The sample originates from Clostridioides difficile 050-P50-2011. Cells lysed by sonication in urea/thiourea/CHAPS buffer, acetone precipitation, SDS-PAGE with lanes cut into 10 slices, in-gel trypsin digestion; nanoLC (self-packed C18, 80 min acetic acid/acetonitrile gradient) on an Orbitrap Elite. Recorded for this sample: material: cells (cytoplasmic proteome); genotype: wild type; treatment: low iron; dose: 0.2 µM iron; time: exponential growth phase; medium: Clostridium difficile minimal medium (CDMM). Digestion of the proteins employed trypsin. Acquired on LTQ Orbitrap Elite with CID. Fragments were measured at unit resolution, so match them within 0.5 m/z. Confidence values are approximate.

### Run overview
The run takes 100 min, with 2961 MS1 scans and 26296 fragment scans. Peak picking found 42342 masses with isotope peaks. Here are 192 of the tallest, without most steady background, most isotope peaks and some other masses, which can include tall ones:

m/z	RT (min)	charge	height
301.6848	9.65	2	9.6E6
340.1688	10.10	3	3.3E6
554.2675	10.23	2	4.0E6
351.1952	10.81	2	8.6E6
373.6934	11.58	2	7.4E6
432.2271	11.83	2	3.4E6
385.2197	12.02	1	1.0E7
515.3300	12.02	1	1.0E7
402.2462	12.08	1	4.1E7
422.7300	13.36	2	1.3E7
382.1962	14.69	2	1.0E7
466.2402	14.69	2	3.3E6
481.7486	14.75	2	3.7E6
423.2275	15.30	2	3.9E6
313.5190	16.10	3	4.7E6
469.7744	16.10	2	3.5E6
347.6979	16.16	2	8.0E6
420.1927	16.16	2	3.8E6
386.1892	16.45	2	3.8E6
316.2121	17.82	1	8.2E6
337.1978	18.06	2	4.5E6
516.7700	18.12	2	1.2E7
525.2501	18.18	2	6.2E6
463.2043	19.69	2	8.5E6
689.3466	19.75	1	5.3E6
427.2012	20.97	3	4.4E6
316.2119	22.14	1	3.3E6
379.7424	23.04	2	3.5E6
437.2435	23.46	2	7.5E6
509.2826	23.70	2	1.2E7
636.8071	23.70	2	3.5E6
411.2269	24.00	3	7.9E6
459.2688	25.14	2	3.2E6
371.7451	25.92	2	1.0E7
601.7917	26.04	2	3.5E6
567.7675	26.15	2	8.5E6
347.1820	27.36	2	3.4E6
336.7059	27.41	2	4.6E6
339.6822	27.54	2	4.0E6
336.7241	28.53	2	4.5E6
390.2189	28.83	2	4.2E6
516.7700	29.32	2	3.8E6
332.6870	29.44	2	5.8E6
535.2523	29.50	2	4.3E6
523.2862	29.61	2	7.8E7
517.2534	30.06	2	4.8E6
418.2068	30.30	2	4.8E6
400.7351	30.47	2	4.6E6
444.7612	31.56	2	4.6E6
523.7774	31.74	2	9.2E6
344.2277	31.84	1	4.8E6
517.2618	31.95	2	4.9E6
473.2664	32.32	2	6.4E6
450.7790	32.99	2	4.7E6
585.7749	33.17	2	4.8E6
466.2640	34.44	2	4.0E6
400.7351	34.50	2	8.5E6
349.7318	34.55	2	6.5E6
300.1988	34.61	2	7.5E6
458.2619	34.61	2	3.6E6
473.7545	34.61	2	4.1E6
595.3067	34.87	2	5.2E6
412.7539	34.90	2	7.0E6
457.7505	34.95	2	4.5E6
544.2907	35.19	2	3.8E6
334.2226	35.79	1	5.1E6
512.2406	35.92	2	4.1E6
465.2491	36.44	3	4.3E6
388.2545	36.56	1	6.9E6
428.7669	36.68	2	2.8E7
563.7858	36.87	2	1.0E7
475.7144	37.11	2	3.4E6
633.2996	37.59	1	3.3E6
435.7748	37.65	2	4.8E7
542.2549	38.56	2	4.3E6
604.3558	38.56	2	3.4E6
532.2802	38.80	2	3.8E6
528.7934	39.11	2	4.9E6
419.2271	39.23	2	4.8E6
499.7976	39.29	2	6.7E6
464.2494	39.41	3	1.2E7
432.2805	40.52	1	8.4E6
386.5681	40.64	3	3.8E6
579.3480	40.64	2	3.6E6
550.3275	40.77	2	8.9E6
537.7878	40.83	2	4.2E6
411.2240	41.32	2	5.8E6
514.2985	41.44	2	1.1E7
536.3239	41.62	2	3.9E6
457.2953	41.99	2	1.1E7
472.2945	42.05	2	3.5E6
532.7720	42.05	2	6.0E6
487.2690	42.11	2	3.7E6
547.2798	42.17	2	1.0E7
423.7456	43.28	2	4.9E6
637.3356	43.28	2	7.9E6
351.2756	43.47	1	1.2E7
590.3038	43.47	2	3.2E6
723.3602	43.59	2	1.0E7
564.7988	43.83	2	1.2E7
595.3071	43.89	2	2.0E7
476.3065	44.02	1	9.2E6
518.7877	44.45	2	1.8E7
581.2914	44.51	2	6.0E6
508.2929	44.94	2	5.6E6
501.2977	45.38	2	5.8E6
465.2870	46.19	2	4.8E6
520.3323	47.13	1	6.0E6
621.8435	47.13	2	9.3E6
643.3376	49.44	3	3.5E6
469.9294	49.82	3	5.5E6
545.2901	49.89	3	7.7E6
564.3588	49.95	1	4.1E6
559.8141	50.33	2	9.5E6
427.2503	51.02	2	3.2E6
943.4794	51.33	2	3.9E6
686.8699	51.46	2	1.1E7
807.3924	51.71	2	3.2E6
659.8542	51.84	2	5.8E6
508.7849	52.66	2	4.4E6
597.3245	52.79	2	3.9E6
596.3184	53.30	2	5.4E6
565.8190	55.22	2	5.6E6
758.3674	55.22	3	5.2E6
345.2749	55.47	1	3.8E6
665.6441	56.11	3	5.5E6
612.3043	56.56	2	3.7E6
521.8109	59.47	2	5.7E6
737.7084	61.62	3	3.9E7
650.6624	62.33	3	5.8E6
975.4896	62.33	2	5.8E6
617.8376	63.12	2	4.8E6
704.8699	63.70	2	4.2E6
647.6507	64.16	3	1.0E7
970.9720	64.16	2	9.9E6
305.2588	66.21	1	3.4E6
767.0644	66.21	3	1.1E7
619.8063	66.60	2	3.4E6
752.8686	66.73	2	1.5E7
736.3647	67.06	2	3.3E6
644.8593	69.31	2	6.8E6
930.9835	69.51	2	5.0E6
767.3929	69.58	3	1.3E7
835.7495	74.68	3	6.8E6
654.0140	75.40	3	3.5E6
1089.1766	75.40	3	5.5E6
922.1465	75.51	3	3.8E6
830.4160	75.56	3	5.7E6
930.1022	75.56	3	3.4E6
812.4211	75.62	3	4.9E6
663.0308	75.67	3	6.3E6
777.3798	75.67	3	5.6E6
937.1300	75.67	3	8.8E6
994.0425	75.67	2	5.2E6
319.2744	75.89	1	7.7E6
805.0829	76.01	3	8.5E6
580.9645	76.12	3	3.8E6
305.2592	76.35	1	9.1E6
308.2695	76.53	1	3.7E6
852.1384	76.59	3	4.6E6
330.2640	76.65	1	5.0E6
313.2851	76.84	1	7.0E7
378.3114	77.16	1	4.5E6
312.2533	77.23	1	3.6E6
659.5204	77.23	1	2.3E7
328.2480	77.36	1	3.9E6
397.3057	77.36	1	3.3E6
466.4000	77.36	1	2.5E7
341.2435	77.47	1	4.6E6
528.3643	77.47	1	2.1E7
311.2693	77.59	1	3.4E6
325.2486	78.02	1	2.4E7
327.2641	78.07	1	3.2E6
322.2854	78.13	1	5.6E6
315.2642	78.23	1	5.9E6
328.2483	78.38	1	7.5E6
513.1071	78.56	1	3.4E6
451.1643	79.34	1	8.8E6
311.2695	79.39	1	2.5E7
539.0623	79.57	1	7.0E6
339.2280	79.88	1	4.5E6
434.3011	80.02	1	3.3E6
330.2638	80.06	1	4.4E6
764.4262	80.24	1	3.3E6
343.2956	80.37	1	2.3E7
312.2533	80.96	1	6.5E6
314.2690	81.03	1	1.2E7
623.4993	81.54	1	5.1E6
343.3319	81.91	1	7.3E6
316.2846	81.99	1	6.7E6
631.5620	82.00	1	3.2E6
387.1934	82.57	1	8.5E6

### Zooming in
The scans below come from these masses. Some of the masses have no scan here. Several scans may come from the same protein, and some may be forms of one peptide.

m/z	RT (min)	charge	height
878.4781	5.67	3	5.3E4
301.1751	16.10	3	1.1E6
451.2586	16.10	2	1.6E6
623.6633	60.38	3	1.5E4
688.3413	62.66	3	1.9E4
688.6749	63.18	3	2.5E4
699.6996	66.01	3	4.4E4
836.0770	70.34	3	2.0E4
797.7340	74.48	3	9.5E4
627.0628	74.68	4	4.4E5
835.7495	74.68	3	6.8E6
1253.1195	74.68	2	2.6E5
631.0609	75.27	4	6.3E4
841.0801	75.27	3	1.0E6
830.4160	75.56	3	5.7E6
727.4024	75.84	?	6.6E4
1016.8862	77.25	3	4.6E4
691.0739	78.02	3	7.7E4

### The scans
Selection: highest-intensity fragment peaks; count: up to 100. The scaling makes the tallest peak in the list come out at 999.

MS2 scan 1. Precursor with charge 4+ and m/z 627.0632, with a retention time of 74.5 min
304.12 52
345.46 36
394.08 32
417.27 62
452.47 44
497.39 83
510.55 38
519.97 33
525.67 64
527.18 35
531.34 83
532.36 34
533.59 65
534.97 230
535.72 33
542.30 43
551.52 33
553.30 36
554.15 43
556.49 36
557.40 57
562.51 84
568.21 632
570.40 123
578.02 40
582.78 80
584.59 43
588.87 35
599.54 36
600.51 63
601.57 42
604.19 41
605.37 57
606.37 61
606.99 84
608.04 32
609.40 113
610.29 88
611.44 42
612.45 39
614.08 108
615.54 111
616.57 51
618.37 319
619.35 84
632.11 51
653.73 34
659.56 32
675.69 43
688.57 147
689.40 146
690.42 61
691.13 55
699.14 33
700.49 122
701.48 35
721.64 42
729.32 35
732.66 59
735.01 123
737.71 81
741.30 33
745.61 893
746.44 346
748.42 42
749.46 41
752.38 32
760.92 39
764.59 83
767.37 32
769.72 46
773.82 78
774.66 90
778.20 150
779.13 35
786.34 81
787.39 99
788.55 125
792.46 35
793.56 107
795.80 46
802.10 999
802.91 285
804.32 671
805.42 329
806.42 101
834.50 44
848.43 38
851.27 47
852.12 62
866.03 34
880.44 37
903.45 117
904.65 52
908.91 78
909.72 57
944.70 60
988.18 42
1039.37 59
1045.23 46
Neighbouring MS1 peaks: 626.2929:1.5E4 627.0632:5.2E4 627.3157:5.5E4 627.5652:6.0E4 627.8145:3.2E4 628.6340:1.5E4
Ions assigned: 304.12 = y2 +ER, 417.27 = y3 +I, 531.34 = y4 +N, 618.37 = y5 +S, 804.32 = y7 +DA, 903.45 = y8 +V, 752.38 = b6, 880.44 = b7 +K, 688.57 = b12 2+, 745.61 = b13 2+ +N, 802.10 = b14 2+ +I, 786.34 = y7-H2O, 787.39 = y7-NH3, 532.36 = y4 iso1, 619.35 = y5 iso1, 805.42 = y7 iso1
Sequence: NFM(+15.99)LDDKPDAVINIVDASNIER
Estimated probability: 0.99
Protein: Ferrous iron transport protein B (feoB1, Q18BZ8)

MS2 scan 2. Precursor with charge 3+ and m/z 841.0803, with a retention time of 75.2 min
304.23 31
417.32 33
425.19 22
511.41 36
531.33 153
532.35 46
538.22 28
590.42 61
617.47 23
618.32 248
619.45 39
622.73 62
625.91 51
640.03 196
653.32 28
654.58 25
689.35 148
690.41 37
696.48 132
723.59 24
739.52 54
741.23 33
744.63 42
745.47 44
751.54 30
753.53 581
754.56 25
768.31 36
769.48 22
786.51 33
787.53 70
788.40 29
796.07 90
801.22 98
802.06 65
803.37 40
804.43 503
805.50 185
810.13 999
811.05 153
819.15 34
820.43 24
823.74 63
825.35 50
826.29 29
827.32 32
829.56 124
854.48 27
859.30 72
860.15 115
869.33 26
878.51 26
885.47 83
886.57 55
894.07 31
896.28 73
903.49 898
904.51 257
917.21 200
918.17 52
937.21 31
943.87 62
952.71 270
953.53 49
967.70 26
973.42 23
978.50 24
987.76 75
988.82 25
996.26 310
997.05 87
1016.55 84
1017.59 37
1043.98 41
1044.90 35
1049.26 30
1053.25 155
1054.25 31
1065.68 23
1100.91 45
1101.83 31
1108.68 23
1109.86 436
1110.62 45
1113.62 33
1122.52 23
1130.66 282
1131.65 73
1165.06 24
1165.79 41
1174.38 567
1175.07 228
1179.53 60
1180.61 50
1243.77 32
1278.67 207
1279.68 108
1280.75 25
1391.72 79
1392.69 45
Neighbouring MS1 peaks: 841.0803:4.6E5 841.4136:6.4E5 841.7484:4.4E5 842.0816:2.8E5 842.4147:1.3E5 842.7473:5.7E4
Compared with scan 1, this peptide measures about 16.00 Da heavier. Shared peaks include scan 1's y2, y3, y4, y5, y7 and y8. Moved by the same mass, divided by the ion's charge: that scan's b6 to 768.31, b12 2+ to 696.48, b13 2+ to 753.53, b14 2+ to 810.13.
Ions assigned: 304.23 = y2 +ER, 417.32 = y3 +I, 531.33 = y4 +N, 618.32 = y5 +S, 689.35 = y6 +A, 804.43 = y7 +D, 903.49 = y8 +V, 1016.55 = y9 +I, 1130.66 = y10 +N, 1243.77 = y11 +I, 1049.26 = y19 2+, 425.19 = b3 +NFM(+31.99), 538.22 = b4 +L, 653.32 = b5 +D, 768.31 = b6 +D, 1179.53 = b10, 1278.67 = b11 +V, 640.03 = b11 2+, 1391.72 = b12 +I, 696.48 = b12 2+, 753.53 = b13 2+ +N, 810.13 = b14 2+ +I, 917.21 = b16 2+ +VD, 952.71 = b17 2+ +A, 996.26 = b18 2+ +S, 1053.25 = b19 2+ +N, 1109.86 = b20 2+ +I, 1174.38 = b21 2+ +E, 885.47 = y8-H2O, 1113.62 = y10-NH3, 801.22 = b14-H2O 2+ or b14-NH3 2+, 532.35 = y4 iso1, 619.45 = y5 iso1, 690.41 = y6 iso1, 769.48 = b6 iso1, 805.50 = y7 iso1, 886.57 = y8-H2O iso1, 904.51 = y8 iso1, 1017.59 = y9 iso1, 1131.65 = y10 iso1, 1180.61 = b10 iso1, 1279.68 = b11 iso1, 1392.69 = b12 iso1
Sequence: NFM(+31.99)LDDKPDAVINIVDASNIER
Estimated probability: 0.90
Protein: Ferrous iron transport protein B (feoB1, Q18BZ8)

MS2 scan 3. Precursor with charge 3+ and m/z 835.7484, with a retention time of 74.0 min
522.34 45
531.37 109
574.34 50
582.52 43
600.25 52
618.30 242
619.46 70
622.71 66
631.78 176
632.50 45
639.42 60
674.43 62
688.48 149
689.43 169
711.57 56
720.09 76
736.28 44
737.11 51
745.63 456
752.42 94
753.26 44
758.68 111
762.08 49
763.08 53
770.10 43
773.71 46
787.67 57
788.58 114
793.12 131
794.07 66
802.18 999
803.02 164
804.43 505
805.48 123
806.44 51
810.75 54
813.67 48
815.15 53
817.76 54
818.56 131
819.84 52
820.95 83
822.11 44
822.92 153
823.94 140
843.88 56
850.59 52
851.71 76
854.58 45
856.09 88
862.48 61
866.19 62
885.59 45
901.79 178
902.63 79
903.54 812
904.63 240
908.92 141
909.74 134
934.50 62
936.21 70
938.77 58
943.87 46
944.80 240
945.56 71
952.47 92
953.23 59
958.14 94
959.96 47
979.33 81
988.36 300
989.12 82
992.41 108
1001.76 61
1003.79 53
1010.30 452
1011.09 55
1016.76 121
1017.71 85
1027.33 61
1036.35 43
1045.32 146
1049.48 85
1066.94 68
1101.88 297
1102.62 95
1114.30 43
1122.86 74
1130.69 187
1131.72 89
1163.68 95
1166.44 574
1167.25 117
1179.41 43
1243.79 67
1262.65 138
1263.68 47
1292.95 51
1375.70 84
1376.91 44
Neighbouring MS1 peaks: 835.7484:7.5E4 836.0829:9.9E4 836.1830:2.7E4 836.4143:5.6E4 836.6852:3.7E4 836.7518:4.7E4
Same neutral mass as scan 1, in a different charge state. The peaks in common include that scan's b6, b12 2+, b13 2+, b14 2+, y4, y5, y7 and y8.
Ions assigned: 531.37 = y4, 618.30 = y5 +S, 689.43 = y6 +A, 804.43 = y7 +D, 903.54 = y8 +V, 1130.69 = y10 +NI, 1243.79 = y11 +I, 813.67 = y15 2+, 522.34 = b4, 752.42 = b6 +DD, 1163.68 = b10, 1262.65 = b11 +V, 631.78 = b11 2+, 1375.70 = b12 +I, 688.48 = b12 2+, 745.63 = b13 2+ +N, 802.18 = b14 2+ +I, 908.92 = b16 2+ +VD, 944.80 = b17 2+ +A, 988.36 = b18 2+ +S, 1045.32 = b19 2+ +N, 1101.88 = b20 2+ +I, 1166.44 = b21 2+ +E, 862.48 = b7-H2O, 793.12 = b14-H2O 2+, 619.46 = y5 iso1, 753.26 = b6 iso1, 805.48 = y7 iso1, 904.63 = y8 iso1, 1131.72 = y10 iso1, 1263.68 = b11 iso1
Sequence: NFM(+15.99)LDDKPDAVINIVDASNIER
Estimated probability: 0.99
Protein: Ferrous iron transport protein B (feoB1, Q18BZ8)

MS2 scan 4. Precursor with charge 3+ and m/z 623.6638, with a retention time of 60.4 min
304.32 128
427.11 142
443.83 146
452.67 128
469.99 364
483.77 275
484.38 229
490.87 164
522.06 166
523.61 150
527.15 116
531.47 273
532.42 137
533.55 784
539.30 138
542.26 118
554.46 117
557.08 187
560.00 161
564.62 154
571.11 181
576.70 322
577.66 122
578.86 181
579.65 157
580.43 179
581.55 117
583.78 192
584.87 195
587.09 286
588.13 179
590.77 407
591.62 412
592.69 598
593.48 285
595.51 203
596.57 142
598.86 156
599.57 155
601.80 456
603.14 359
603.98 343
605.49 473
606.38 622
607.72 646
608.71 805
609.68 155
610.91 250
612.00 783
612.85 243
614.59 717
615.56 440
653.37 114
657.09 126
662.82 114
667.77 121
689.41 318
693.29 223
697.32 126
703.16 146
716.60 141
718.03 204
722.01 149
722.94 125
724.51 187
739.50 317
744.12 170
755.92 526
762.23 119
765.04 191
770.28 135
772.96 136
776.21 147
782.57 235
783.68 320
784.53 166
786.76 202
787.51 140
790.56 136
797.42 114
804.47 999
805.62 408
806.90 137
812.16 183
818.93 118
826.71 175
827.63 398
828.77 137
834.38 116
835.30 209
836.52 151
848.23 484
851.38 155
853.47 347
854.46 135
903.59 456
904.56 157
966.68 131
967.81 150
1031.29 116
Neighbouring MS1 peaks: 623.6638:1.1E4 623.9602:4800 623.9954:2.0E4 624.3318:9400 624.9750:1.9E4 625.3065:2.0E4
Against scan 3, the neutral mass is about 636.25 Da lighter. Shared peaks include scan 3's y4, y6, y7 and y8. Shifted by that mass, divided by the ion's charge: that scan's b10 to 527.15 (b5 here), b12 to 739.50 (b7 here), b14 2+ to 483.77 (b9 2+ here), b16 2+ to 590.77 (b11 2+ here), b20 2+ to 783.68 (b15 2+ here).
Ions assigned: 304.32 = y2 +ER, 531.47 = y4 +NI, 689.41 = y6 +AS, 804.47 = y7 +D, 903.59 = y8 +V, 765.04 = y14 2+, 527.15 = b5, 739.50 = b7 +VI, 853.47 = b8 +N, 966.68 = b9 +I, 483.77 = b9 2+, 533.55 = b10 2+ +V, 590.77 = b11 2+ +D, 783.68 = b15 2+, 848.23 = b16 2+ +E, 805.62 = y7 iso1, 854.46 = b8 iso1, 904.56 = y8 iso1
Sequence: DKPDAVINIVDASNIER
Estimated probability: 0.99
Protein: Ferrous iron transport protein B (feoB1, Q18BZ8)

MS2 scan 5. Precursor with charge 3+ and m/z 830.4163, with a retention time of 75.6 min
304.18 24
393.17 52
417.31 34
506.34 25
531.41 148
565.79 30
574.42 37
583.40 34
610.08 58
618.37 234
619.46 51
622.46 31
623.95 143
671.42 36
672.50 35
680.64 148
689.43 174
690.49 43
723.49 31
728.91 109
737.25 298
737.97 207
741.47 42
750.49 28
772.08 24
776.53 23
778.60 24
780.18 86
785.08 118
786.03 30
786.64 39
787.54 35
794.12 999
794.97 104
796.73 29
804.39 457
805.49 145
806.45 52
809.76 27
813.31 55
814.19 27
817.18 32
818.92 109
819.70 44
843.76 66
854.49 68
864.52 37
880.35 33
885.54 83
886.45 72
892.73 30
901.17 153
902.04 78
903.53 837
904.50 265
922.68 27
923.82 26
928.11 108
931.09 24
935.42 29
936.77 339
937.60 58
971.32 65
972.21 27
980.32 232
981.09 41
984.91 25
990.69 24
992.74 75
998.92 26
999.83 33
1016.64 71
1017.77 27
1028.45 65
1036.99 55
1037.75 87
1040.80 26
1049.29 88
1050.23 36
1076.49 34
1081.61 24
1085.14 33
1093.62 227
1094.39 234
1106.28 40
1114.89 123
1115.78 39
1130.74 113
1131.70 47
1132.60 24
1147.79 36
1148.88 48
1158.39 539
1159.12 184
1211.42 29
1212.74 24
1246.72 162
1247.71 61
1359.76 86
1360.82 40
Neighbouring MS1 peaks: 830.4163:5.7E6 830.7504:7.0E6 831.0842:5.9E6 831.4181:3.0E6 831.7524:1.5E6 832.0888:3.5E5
Compared with scan 3, the neutral mass is about 16.00 Da lighter. The peaks in common include scan 3's y4, y5, y6, y7, y8 and y10. Moved by the same mass, divided by the ion's charge: that scan's b4 to 506.34, b11 to 1246.72, b12 to 1359.76, b12 2+ to 680.64, b13 2+ to 737.25.
Ions assigned: 304.18 = y2 +ER, 417.31 = y3 +I, 531.41 = y4 +N, 618.37 = y5 +S, 689.43 = y6 +A, 804.39 = y7 +D, 903.53 = y8 +V, 1016.64 = y9 +I, 1130.74 = y10 +N, 622.46 = y11 2+ +I, 992.74 = y18 2+, 1049.29 = y19 2+ +L, 1114.89 = y20 2+ +M, 393.17 = b3 +NFM, 506.34 = b4 +L, 864.52 = b7 +DDK, 1076.49 = b9 +PD, 1246.72 = b11 +AV, 1359.76 = b12 +I, 680.64 = b12 2+, 737.25 = b13 2+ +N, 794.12 = b14 2+ +I, 901.17 = b16 2+ +VD, 936.77 = b17 2+ +A, 980.32 = b18 2+ +S, 1093.62 = b20 2+ +NI, 1158.39 = b21 2+ +E, 885.54 = y8-H2O, 785.08 = b14-H2O 2+, 623.95 = b11 2+ or y17 3+, 619.46 = y5 iso1, 690.49 = y6 iso1, 805.49 = y7 iso1, 904.50 = y8 iso1, 1017.77 = y9 iso1, 1131.70 = y10 iso1, 1247.71 = b11 iso1, 1360.82 = b12 iso1
Sequence: NFMLDDKPDAVINIVDASNIER
Estimated probability: 0.99
Protein: Ferrous iron transport protein B (feoB1, Q18BZ8)

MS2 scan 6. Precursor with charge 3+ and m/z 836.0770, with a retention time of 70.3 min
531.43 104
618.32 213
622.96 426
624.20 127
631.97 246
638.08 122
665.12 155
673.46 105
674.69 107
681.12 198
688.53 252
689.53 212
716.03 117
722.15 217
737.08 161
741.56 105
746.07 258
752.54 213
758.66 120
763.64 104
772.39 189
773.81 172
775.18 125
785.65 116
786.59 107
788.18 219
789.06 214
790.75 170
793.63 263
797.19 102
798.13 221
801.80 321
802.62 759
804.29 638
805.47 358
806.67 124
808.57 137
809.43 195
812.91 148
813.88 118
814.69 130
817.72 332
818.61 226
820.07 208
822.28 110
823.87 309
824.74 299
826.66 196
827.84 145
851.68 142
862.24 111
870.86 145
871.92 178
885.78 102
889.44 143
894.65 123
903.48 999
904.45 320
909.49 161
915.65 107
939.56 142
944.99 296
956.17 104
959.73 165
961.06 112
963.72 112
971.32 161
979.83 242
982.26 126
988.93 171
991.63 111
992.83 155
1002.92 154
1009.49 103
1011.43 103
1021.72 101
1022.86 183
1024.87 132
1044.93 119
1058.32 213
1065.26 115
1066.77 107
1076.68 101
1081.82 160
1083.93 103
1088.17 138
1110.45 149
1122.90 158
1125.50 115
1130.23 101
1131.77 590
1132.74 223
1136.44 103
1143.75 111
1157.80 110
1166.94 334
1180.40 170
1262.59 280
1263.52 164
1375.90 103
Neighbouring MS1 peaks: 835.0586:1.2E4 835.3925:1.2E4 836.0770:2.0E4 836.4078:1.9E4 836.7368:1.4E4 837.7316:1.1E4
Against scan 1, this peptide measures about 0.99 Da heavier. Shared peaks include scan 1's b12 2+, b13 2+, y4, y5, y7 and y8.
Ions assigned: 531.43 = y4, 618.32 = y5 +S, 804.29 = y7 +DA, 903.48 = y8 +V, 1131.77 = y10 +N(+0.98)I, 622.96 = y11 2+ +I, 1262.59 = b11, 631.97 = b11 2+, 688.53 = b12 2+ +I, 746.07 = b13 2+ +N(+0.98), 802.62 = b14 2+ +I, 909.49 = b16 2+ +VD, 944.99 = b17 2+ +A, 1166.94 = b21 2+, 805.47 = y7 iso1, 904.45 = y8 iso1, 1132.74 = y10 iso1, 1263.52 = b11 iso1
Sequence: NFM(+15.99)LDDKPDAVIN(+0.98)IVDASNIER
Estimated probability: 0.95
Protein: Ferrous iron transport protein B (feoB1, Q18BZ8)

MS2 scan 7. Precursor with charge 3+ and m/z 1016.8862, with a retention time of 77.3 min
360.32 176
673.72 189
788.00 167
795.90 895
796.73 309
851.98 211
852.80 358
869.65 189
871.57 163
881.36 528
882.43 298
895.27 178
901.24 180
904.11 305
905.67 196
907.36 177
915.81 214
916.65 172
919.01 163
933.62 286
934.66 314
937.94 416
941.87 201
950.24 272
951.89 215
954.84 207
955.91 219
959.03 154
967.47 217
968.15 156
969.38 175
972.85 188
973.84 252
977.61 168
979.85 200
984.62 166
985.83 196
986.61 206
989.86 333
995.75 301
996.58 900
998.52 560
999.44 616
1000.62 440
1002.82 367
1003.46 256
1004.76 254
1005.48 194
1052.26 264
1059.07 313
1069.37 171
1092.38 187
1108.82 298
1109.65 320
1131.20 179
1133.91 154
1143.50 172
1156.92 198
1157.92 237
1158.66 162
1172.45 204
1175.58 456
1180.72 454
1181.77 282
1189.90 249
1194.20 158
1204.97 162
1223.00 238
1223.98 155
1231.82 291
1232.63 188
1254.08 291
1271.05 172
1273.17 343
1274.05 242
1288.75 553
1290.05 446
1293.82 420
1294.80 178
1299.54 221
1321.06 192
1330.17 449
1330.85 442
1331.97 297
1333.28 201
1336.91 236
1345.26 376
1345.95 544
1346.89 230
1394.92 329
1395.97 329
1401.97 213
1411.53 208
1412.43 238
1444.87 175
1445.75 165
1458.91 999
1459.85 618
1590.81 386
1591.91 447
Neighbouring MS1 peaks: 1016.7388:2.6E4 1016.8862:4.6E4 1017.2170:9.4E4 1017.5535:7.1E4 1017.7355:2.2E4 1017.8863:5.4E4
Ions assigned: 360.32 = y3 +VNK, 996.58 = y8, 1109.65 = y9 +L, 1180.72 = y10 +A, 1293.82 = y11 +I, 1590.81 = y14 +PTV, 795.90 = y14 2+, 852.80 = y15 2+ +I, 881.36 = y16 2+ +G, 937.94 = y17 2+ +L, 1172.45 = y21 2+, 1223.00 = y22 2+ +T, 1273.17 = y23 2+ +T, 1330.17 = y24 2+ +L, 1411.53 = y25 2+ +Y, 933.62 = b8, 1175.58 = b10 +LE, 1458.91 = b13 +LGI, 1157.92 = b21 2+, 1345.26 = b24 2+ +M(+15.99)DI, 1394.92 = b25 2+ +V, 1158.66 = b10-NH3, 869.65 = b16-H2O 2+, 1288.75 = b11 or b23 2+, 1181.77 = y10 iso1, 1294.80 = y11 iso1, 1459.85 = b13 iso1, 1591.91 = y14 iso1
Sequence: NLYLTTQVLELGIPTVIALNM(+15.99)M(+15.99)DIVNK
Estimated probability: 0.99
Protein: Ferrous iron transport protein B (feoB1, Q18BZ8)

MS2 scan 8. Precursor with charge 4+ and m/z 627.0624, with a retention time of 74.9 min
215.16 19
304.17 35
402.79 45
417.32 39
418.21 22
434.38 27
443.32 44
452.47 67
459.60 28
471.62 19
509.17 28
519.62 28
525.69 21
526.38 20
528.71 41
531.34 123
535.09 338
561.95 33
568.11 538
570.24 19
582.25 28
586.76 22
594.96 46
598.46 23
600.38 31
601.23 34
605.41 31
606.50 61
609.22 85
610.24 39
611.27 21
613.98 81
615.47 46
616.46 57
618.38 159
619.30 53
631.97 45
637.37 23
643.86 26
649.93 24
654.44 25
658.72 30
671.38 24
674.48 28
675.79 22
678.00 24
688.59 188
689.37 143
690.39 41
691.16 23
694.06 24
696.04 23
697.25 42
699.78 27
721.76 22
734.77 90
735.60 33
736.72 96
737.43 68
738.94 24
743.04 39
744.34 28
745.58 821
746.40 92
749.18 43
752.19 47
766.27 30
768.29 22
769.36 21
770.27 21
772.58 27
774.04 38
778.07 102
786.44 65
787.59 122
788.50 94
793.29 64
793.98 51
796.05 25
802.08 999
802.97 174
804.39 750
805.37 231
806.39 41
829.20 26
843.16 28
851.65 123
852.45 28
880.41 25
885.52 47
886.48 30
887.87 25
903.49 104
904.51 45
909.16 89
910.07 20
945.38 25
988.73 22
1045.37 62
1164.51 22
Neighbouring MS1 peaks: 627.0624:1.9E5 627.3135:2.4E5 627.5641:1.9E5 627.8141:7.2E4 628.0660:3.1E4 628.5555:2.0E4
Same neutral mass as scan 3, in a different charge state. Shared peaks include that scan's b13 2+, b14 2+, b16 2+, y4, y5, y6, y7 and y8.
Ions assigned: 304.17 = y2 +ER, 417.32 = y3 +I, 531.34 = y4 +N, 618.38 = y5 +S, 689.37 = y6 +A, 804.39 = y7 +D, 903.49 = y8 +V, 637.37 = b5, 880.41 = b7 +DK, 688.59 = b12 2+, 745.58 = b13 2+ +N, 802.08 = b14 2+ +I, 851.65 = b15 2+ +V, 909.16 = b16 2+ +D, 600.38 = y5-H2O, 671.38 = y6-H2O, 786.44 = y7-H2O, 885.52 = y8-H2O, 609.22 = a5, 736.72 = b13-H2O 2+ or b13-NH3 2+, 690.39 = y6 iso1, 805.37 = y7 iso1, 904.51 = y8 iso1
Sequence: NFM(+15.99)LDDKPDAVINIVDASNIER
Estimated probability: 0.99
Protein: Ferrous iron transport protein B (feoB1, Q18BZ8)

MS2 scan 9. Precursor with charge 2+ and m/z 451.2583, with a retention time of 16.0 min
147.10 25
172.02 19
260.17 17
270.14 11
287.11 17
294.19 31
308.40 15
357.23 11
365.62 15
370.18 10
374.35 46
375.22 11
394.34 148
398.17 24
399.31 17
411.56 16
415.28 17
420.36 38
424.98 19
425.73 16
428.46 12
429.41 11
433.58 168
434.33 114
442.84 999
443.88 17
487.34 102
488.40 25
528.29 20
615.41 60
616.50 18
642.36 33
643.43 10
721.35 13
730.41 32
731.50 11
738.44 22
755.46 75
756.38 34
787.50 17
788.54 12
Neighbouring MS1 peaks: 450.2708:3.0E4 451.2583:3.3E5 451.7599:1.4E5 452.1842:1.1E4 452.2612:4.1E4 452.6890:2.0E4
Ions assigned: 147.10 = y1 +K, 374.35 = y3 +NI, 487.34 = y4 +I, 615.41 = y5 +K, 730.41 = y6 +D, 394.34 = y7 2+ +G, 528.29 = b5, 642.36 = b6 +N, 755.46 = b7 +I, 398.17 = b4-NH3, 738.44 = b7-NH3, 375.22 = y3 iso1, 488.40 = y4 iso1, 616.50 = y5 iso1, 643.43 = b6 iso1, 731.50 = y6 iso1, 756.38 = b7 iso1
Sequence: NGDKINIK
Estimated probability: 0.99
Protein: Ferrous iron transport protein B (feoB1, Q18BZ8)

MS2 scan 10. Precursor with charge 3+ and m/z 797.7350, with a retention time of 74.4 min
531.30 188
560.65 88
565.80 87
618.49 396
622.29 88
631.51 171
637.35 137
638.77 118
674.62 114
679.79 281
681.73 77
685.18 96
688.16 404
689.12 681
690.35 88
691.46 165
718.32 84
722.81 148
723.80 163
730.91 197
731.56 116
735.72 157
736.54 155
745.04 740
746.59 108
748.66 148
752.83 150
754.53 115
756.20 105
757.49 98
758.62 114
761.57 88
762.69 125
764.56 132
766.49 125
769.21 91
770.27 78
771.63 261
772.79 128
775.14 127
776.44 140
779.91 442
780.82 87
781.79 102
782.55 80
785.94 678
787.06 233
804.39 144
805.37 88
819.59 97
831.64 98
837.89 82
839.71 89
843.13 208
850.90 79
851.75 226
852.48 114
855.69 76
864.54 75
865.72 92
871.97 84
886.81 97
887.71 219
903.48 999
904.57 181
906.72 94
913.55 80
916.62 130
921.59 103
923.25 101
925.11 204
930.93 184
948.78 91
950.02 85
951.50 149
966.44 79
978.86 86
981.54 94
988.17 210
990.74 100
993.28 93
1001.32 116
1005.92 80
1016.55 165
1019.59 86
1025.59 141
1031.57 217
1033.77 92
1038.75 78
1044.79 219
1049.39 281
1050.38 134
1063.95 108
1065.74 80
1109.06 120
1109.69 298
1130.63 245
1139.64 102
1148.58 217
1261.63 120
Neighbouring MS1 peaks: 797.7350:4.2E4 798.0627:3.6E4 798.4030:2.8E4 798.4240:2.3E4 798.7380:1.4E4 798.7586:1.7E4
Relative to scan 8, this peptide measures about 114.04 Da lighter. Shared peaks include scan 8's y4, y5, y7 and y8. Shifted by that mass, divided by the ion's charge: that scan's b12 2+ to 631.51 (b11 2+ here), b13 2+ to 688.16 (b12 2+ here), b14 2+ to 745.04 (b13 2+ here).
Ions assigned: 531.30 = y4, 618.49 = y5 +S, 804.39 = y7 +DA, 903.48 = y8 +V, 1016.55 = y9 +I, 1130.63 = y10 +N, 1148.58 = b10, 1261.63 = b11 +I, 631.51 = b11 2+, 688.16 = b12 2+ +N, 745.04 = b13 2+ +I, 887.71 = b16 2+ +VDA, 988.17 = b18 2+ +SN, 1044.79 = b19 2+ +I, 1109.06 = b20 2+ +E, 565.80 = y10 2+ or b10-H2O 2+, 805.37 = y7 iso1, 904.57 = y8 iso1
Sequence: FM(+15.99)LDDKPDAVINIVDASNIER
Estimated probability: 0.99
Protein: Ferrous iron transport protein B (feoB1, Q18BZ8)

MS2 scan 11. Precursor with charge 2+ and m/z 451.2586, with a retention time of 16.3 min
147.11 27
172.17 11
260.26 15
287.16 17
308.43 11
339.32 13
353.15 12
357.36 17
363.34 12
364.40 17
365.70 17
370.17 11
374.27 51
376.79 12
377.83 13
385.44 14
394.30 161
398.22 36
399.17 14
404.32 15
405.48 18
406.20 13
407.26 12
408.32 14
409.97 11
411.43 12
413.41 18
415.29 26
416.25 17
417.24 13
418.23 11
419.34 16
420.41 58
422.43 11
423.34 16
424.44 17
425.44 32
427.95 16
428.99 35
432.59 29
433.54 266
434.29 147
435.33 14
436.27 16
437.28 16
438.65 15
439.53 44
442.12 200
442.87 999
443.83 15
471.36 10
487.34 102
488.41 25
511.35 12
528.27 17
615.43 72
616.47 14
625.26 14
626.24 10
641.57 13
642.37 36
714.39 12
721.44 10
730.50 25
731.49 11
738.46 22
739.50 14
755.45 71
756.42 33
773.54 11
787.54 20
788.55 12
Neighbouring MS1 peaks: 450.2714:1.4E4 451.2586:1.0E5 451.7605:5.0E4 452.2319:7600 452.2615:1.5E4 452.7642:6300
Same precursor as scan 9 and at about the same time. Shared peaks include that scan's b6, b7, y1, y3, y4, y5, y6 and y7 2+.
Ions assigned: 147.11 = y1 +K, 374.27 = y3 +NI, 487.34 = y4 +I, 615.43 = y5 +K, 730.50 = y6 +D, 787.54 = y7 +G, 394.30 = y7 2+, 415.29 = b4, 642.37 = b6 +IN, 755.45 = b7 +I, 398.22 = b4-NH3, 738.46 = b7-NH3, 442.12 = p-H2O 2+, 488.41 = y4 iso1, 616.47 = y5 iso1, 731.49 = y6 iso1, 739.50 = b7-NH3 iso1, 756.42 = b7 iso1, 788.55 = y7 iso1
Sequence: NGDKINIK
Estimated probability: 0.99
Protein: Ferrous iron transport protein B (feoB1, Q18BZ8)

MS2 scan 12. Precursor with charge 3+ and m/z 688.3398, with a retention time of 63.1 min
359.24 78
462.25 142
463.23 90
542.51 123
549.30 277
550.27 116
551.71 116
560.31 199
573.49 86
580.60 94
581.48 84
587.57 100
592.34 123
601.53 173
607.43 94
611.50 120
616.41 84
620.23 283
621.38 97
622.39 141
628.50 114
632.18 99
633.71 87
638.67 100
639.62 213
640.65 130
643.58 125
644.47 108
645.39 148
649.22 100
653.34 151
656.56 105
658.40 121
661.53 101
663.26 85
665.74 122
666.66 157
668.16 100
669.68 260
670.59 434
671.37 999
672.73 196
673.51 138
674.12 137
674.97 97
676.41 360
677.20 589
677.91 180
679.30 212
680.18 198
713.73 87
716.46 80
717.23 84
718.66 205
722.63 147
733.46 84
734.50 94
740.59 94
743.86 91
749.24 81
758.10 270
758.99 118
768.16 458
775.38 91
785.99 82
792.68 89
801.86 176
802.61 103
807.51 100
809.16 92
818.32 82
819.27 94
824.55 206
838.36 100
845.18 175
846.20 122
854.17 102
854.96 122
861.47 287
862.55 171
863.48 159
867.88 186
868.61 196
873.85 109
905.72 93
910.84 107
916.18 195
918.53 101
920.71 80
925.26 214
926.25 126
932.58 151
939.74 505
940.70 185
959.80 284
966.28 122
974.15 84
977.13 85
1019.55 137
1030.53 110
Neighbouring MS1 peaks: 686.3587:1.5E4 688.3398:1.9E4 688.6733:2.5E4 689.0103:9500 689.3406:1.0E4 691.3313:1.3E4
Ions assigned: 462.25 = y4, 549.30 = y5 +S, 620.23 = y6 +A, 733.46 = y7 +L, 645.39 = y12 2+, 939.74 = y18 2+, 632.18 = b6, 601.53 = b12 2+, 722.63 = b14 2+ +EL, 758.10 = b15 2+ +A, 550.27 = y5 iso1, 621.38 = y6 iso1
Sequence: GQGIM(+15.99)EAAEKAVELASSNNK
Estimated probability: 0.95
Protein: Ferrous iron transport protein B (feoB1, Q18BZ8)

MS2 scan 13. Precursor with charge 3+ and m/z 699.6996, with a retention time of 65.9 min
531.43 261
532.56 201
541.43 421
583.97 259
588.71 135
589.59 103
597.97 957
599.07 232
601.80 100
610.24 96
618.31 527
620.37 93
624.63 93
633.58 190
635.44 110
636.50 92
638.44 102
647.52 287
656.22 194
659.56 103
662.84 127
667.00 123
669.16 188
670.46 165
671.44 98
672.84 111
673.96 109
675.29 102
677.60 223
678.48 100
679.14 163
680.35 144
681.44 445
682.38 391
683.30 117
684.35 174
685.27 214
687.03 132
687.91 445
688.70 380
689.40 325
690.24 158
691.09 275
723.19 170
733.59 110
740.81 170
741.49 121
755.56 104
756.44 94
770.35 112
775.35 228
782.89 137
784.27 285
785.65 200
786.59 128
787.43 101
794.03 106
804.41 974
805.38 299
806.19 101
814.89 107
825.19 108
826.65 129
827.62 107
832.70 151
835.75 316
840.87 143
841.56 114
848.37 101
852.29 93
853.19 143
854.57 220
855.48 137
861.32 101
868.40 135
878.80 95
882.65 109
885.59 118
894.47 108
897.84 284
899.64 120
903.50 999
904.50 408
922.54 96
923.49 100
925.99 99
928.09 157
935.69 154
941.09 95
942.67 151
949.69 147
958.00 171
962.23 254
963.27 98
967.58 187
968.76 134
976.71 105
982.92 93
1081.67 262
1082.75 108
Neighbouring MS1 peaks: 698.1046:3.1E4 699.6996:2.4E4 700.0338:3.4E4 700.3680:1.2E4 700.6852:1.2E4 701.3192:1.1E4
Compared with scan 4, the neutral mass is about 228.11 Da heavier. Recurring here: scan 4's y4, y6, y7 and y8. Moved by the same mass, divided by the ion's charge: that scan's b7 to 967.58 (b9 here), b8 to 1081.67 (b10 here), b9 2+ to 597.97 (b11 2+ here), b10 2+ to 647.52 (b12 2+ here), b16 2+ to 962.23 (b18 2+ here).
Ions assigned: 531.43 = y4, 618.31 = y5 +S, 689.40 = y6 +A, 804.41 = y7 +D, 903.50 = y8 +V, 684.35 = b6, 854.57 = b8 +AV, 967.58 = b9 +I, 1081.67 = b10 +N, 541.43 = b10 2+, 597.97 = b11 2+ +I, 647.52 = b12 2+ +V, 962.23 = b18 2+, 690.24 = y6 iso1, 805.38 = y7 iso1, 855.48 = b8 iso1, 904.50 = y8 iso1, 968.76 = b9 iso1, 1082.75 = b10 iso1
Sequence: LDDKPDAVINIVDASNIER
Estimated probability: 0.99
Protein: Ferrous iron transport protein B (feoB1, Q18BZ8)

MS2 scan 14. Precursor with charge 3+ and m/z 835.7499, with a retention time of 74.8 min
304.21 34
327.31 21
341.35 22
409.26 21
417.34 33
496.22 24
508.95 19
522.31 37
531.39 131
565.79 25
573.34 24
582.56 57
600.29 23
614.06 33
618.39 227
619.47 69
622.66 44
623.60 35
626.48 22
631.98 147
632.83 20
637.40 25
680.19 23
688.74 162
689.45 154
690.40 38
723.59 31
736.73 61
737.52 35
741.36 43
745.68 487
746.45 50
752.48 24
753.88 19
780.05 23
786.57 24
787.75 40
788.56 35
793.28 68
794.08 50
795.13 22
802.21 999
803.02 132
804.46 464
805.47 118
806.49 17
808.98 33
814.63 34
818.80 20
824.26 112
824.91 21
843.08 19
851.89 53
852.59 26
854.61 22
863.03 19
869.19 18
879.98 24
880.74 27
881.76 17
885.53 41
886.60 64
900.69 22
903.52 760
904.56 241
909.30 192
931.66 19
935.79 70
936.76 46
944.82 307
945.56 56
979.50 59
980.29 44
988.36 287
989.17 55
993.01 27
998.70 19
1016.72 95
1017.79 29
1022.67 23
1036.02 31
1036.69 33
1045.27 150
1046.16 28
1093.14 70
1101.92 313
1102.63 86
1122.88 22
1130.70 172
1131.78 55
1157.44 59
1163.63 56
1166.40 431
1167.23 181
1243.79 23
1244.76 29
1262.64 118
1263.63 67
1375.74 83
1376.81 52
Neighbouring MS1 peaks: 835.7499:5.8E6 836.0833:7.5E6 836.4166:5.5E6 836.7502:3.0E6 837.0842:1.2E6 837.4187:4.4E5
The same neutral mass as scan 1, in a different charge state and at about the same time. Recurring here: that scan's b13 2+, b14 2+, y2, y3, y4, y5, y7 and y8.
Ions assigned: 304.21 = y2 +ER, 417.34 = y3 +I, 531.39 = y4 +N, 618.39 = y5 +S, 689.45 = y6 +A, 804.46 = y7 +D, 903.52 = y8 +V, 1016.72 = y9 +I, 1130.70 = y10 +N, 1243.79 = y11 +I, 409.26 = b3 +NFM(+15.99), 522.31 = b4 +L, 637.40 = b5 +D, 752.48 = b6 +D, 1163.63 = b10, 1262.64 = b11 +V, 631.98 = b11 2+, 1375.74 = b12 +I, 688.74 = b12 2+, 745.68 = b13 2+ +N, 802.21 = b14 2+ +I, 909.30 = b16 2+ +VD, 944.82 = b17 2+ +A, 988.36 = b18 2+ +S, 1045.27 = b19 2+ +N, 1101.92 = b20 2+ +I, 1166.40 = b21 2+ +E, 885.53 = y8-H2O, 619.47 = y5 iso1, 690.40 = y6 iso1, 805.47 = y7 iso1, 904.56 = y8 iso1, 1017.79 = y9 iso1, 1131.78 = y10 iso1, 1263.63 = b11 iso1, 1376.81 = b12 iso1
Sequence: NFM(+15.99)LDDKPDAVINIVDASNIER
Estimated probability: 0.99
Protein: Ferrous iron transport protein B (feoB1, Q18BZ8)

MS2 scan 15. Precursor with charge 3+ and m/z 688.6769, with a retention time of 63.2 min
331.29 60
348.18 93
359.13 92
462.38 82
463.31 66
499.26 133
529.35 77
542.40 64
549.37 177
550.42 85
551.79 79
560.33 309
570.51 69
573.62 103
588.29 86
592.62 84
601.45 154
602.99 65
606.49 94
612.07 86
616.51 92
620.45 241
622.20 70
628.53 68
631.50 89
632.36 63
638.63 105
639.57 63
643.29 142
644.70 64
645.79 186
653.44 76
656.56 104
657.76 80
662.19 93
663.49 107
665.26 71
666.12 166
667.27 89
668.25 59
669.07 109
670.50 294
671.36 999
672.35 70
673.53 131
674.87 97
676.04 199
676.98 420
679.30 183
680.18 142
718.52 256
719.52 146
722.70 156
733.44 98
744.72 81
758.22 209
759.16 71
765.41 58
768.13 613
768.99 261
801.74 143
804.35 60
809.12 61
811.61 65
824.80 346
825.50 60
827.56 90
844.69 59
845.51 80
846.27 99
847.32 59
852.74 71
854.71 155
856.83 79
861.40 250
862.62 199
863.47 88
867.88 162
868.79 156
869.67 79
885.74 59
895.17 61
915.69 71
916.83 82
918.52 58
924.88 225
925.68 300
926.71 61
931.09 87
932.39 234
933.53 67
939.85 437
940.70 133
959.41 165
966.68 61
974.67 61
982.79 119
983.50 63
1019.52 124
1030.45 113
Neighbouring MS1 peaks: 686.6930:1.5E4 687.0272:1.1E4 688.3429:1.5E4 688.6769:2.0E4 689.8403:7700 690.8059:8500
Ions assigned: 462.38 = y4, 549.37 = y5 +S, 620.45 = y6 +A, 733.44 = y7 +L, 645.79 = y12 2+, 854.71 = y16 2+, 939.85 = y18 2+ +GI, 601.45 = b12 2+, 666.12 = b13 2+ +E, 722.70 = b14 2+ +L, 758.22 = b15 2+ +A, 801.74 = b16 2+ +S, 959.41 = b19 2+ +SNN, 550.42 = y5 iso1
Sequence: GQGIM(+15.99)EAAEKAVELASSNNK as its M+1 isotope
Estimated probability: 0.98
Protein: Ferrous iron transport protein B (feoB1, Q18BZ8)

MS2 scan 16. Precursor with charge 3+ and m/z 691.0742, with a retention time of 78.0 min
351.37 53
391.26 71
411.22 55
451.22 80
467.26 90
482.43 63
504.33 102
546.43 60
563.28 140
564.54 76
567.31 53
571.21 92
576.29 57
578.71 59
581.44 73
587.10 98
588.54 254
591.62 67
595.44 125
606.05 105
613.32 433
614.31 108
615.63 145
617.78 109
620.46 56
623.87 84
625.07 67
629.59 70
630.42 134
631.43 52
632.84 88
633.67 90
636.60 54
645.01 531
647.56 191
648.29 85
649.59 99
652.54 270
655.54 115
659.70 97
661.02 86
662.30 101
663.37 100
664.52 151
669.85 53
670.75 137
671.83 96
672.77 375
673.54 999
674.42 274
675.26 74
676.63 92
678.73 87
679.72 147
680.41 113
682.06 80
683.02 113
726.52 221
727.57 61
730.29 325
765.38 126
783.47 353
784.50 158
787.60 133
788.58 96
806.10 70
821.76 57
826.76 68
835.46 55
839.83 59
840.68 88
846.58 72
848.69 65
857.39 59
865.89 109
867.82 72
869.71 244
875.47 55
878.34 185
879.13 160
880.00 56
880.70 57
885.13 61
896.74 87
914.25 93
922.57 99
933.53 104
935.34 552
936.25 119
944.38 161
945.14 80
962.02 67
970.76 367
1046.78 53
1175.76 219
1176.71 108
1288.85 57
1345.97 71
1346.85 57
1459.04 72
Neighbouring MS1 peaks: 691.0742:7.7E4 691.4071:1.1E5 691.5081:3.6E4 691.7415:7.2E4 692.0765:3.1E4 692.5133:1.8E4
Against scan 7, this peptide measures about 977.44 Da lighter. Shared peaks include that scan's b8 and b10. Moved by the same mass: scan 7's y14 to 613.32 (y6 here).
Ions assigned: 613.32 = y6, 726.52 = y7 +I, 783.47 = y8 +G, 896.74 = y9 +L, 391.26 = b3 +NLY, 504.33 = b4 +L, 933.53 = b8, 1046.78 = b9 +L, 1175.76 = b10 +E, 588.54 = b10 2+, 1288.85 = b11 +L, 645.01 = b11 2+, 673.54 = b12 2+ +G, 730.29 = b13 2+ +I, 935.34 = b17 2+, 970.76 = b18 2+ +A, 595.44 = y6-H2O, 664.52 = b12-H2O 2+, 869.71 = b16-H2O 2+, 614.31 = y6 iso1, 727.57 = y7 iso1, 784.50 = y8 iso1, 1176.71 = b10 iso1
Sequence: NLYLTTQVLELGIPTVIAL
Estimated probability: 0.90
Protein: Ferrous iron transport protein B (feoB1, Q18BZ8)

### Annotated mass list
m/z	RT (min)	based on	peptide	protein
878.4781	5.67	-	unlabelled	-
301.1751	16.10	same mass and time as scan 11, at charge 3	NGDKINIK	feoB1
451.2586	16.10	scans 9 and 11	NGDKINIK	feoB1
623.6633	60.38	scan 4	DKPDAVINIVDASNIER	feoB1
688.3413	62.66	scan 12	GQGIM(+15.99)EAAEKAVELASSNNK	feoB1
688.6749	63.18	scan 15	GQGIM(+15.99)EAAEKAVELASSNNK as its M+1 isotope	feoB1
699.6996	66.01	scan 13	LDDKPDAVINIVDASNIER	feoB1
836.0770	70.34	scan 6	NFM(+15.99)LDDKPDAVIN(+0.98)IVDASNIER	feoB1
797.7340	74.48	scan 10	FM(+15.99)LDDKPDAVINIVDASNIER	feoB1
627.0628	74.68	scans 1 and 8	NFM(+15.99)LDDKPDAVINIVDASNIER	feoB1
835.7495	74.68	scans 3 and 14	NFM(+15.99)LDDKPDAVINIVDASNIER	feoB1
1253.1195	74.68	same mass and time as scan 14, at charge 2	NFM(+15.99)LDDKPDAVINIVDASNIER	feoB1
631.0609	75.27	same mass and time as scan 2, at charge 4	NFM(+31.99)LDDKPDAVINIVDASNIER	feoB1
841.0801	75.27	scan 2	NFM(+31.99)LDDKPDAVINIVDASNIER	feoB1
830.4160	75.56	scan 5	NFMLDDKPDAVINIVDASNIER	feoB1
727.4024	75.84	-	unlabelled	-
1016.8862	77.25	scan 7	NLYLTTQVLELGIPTVIALNM(+15.99)M(+15.99)DIVNK	feoB1
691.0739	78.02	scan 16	NLYLTTQVLELGIPTVIAL	feoB1

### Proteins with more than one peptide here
- Scans 1, 2, 3, 4, 5, 6, 7, 8, 9, 10, 11, 12, 13, 14, 15 and 16: 8 peptides of Ferrous iron transport protein B (feoB1, Q18BZ8). These scans cover residues 73-129 and 147-166 of its 718 residues.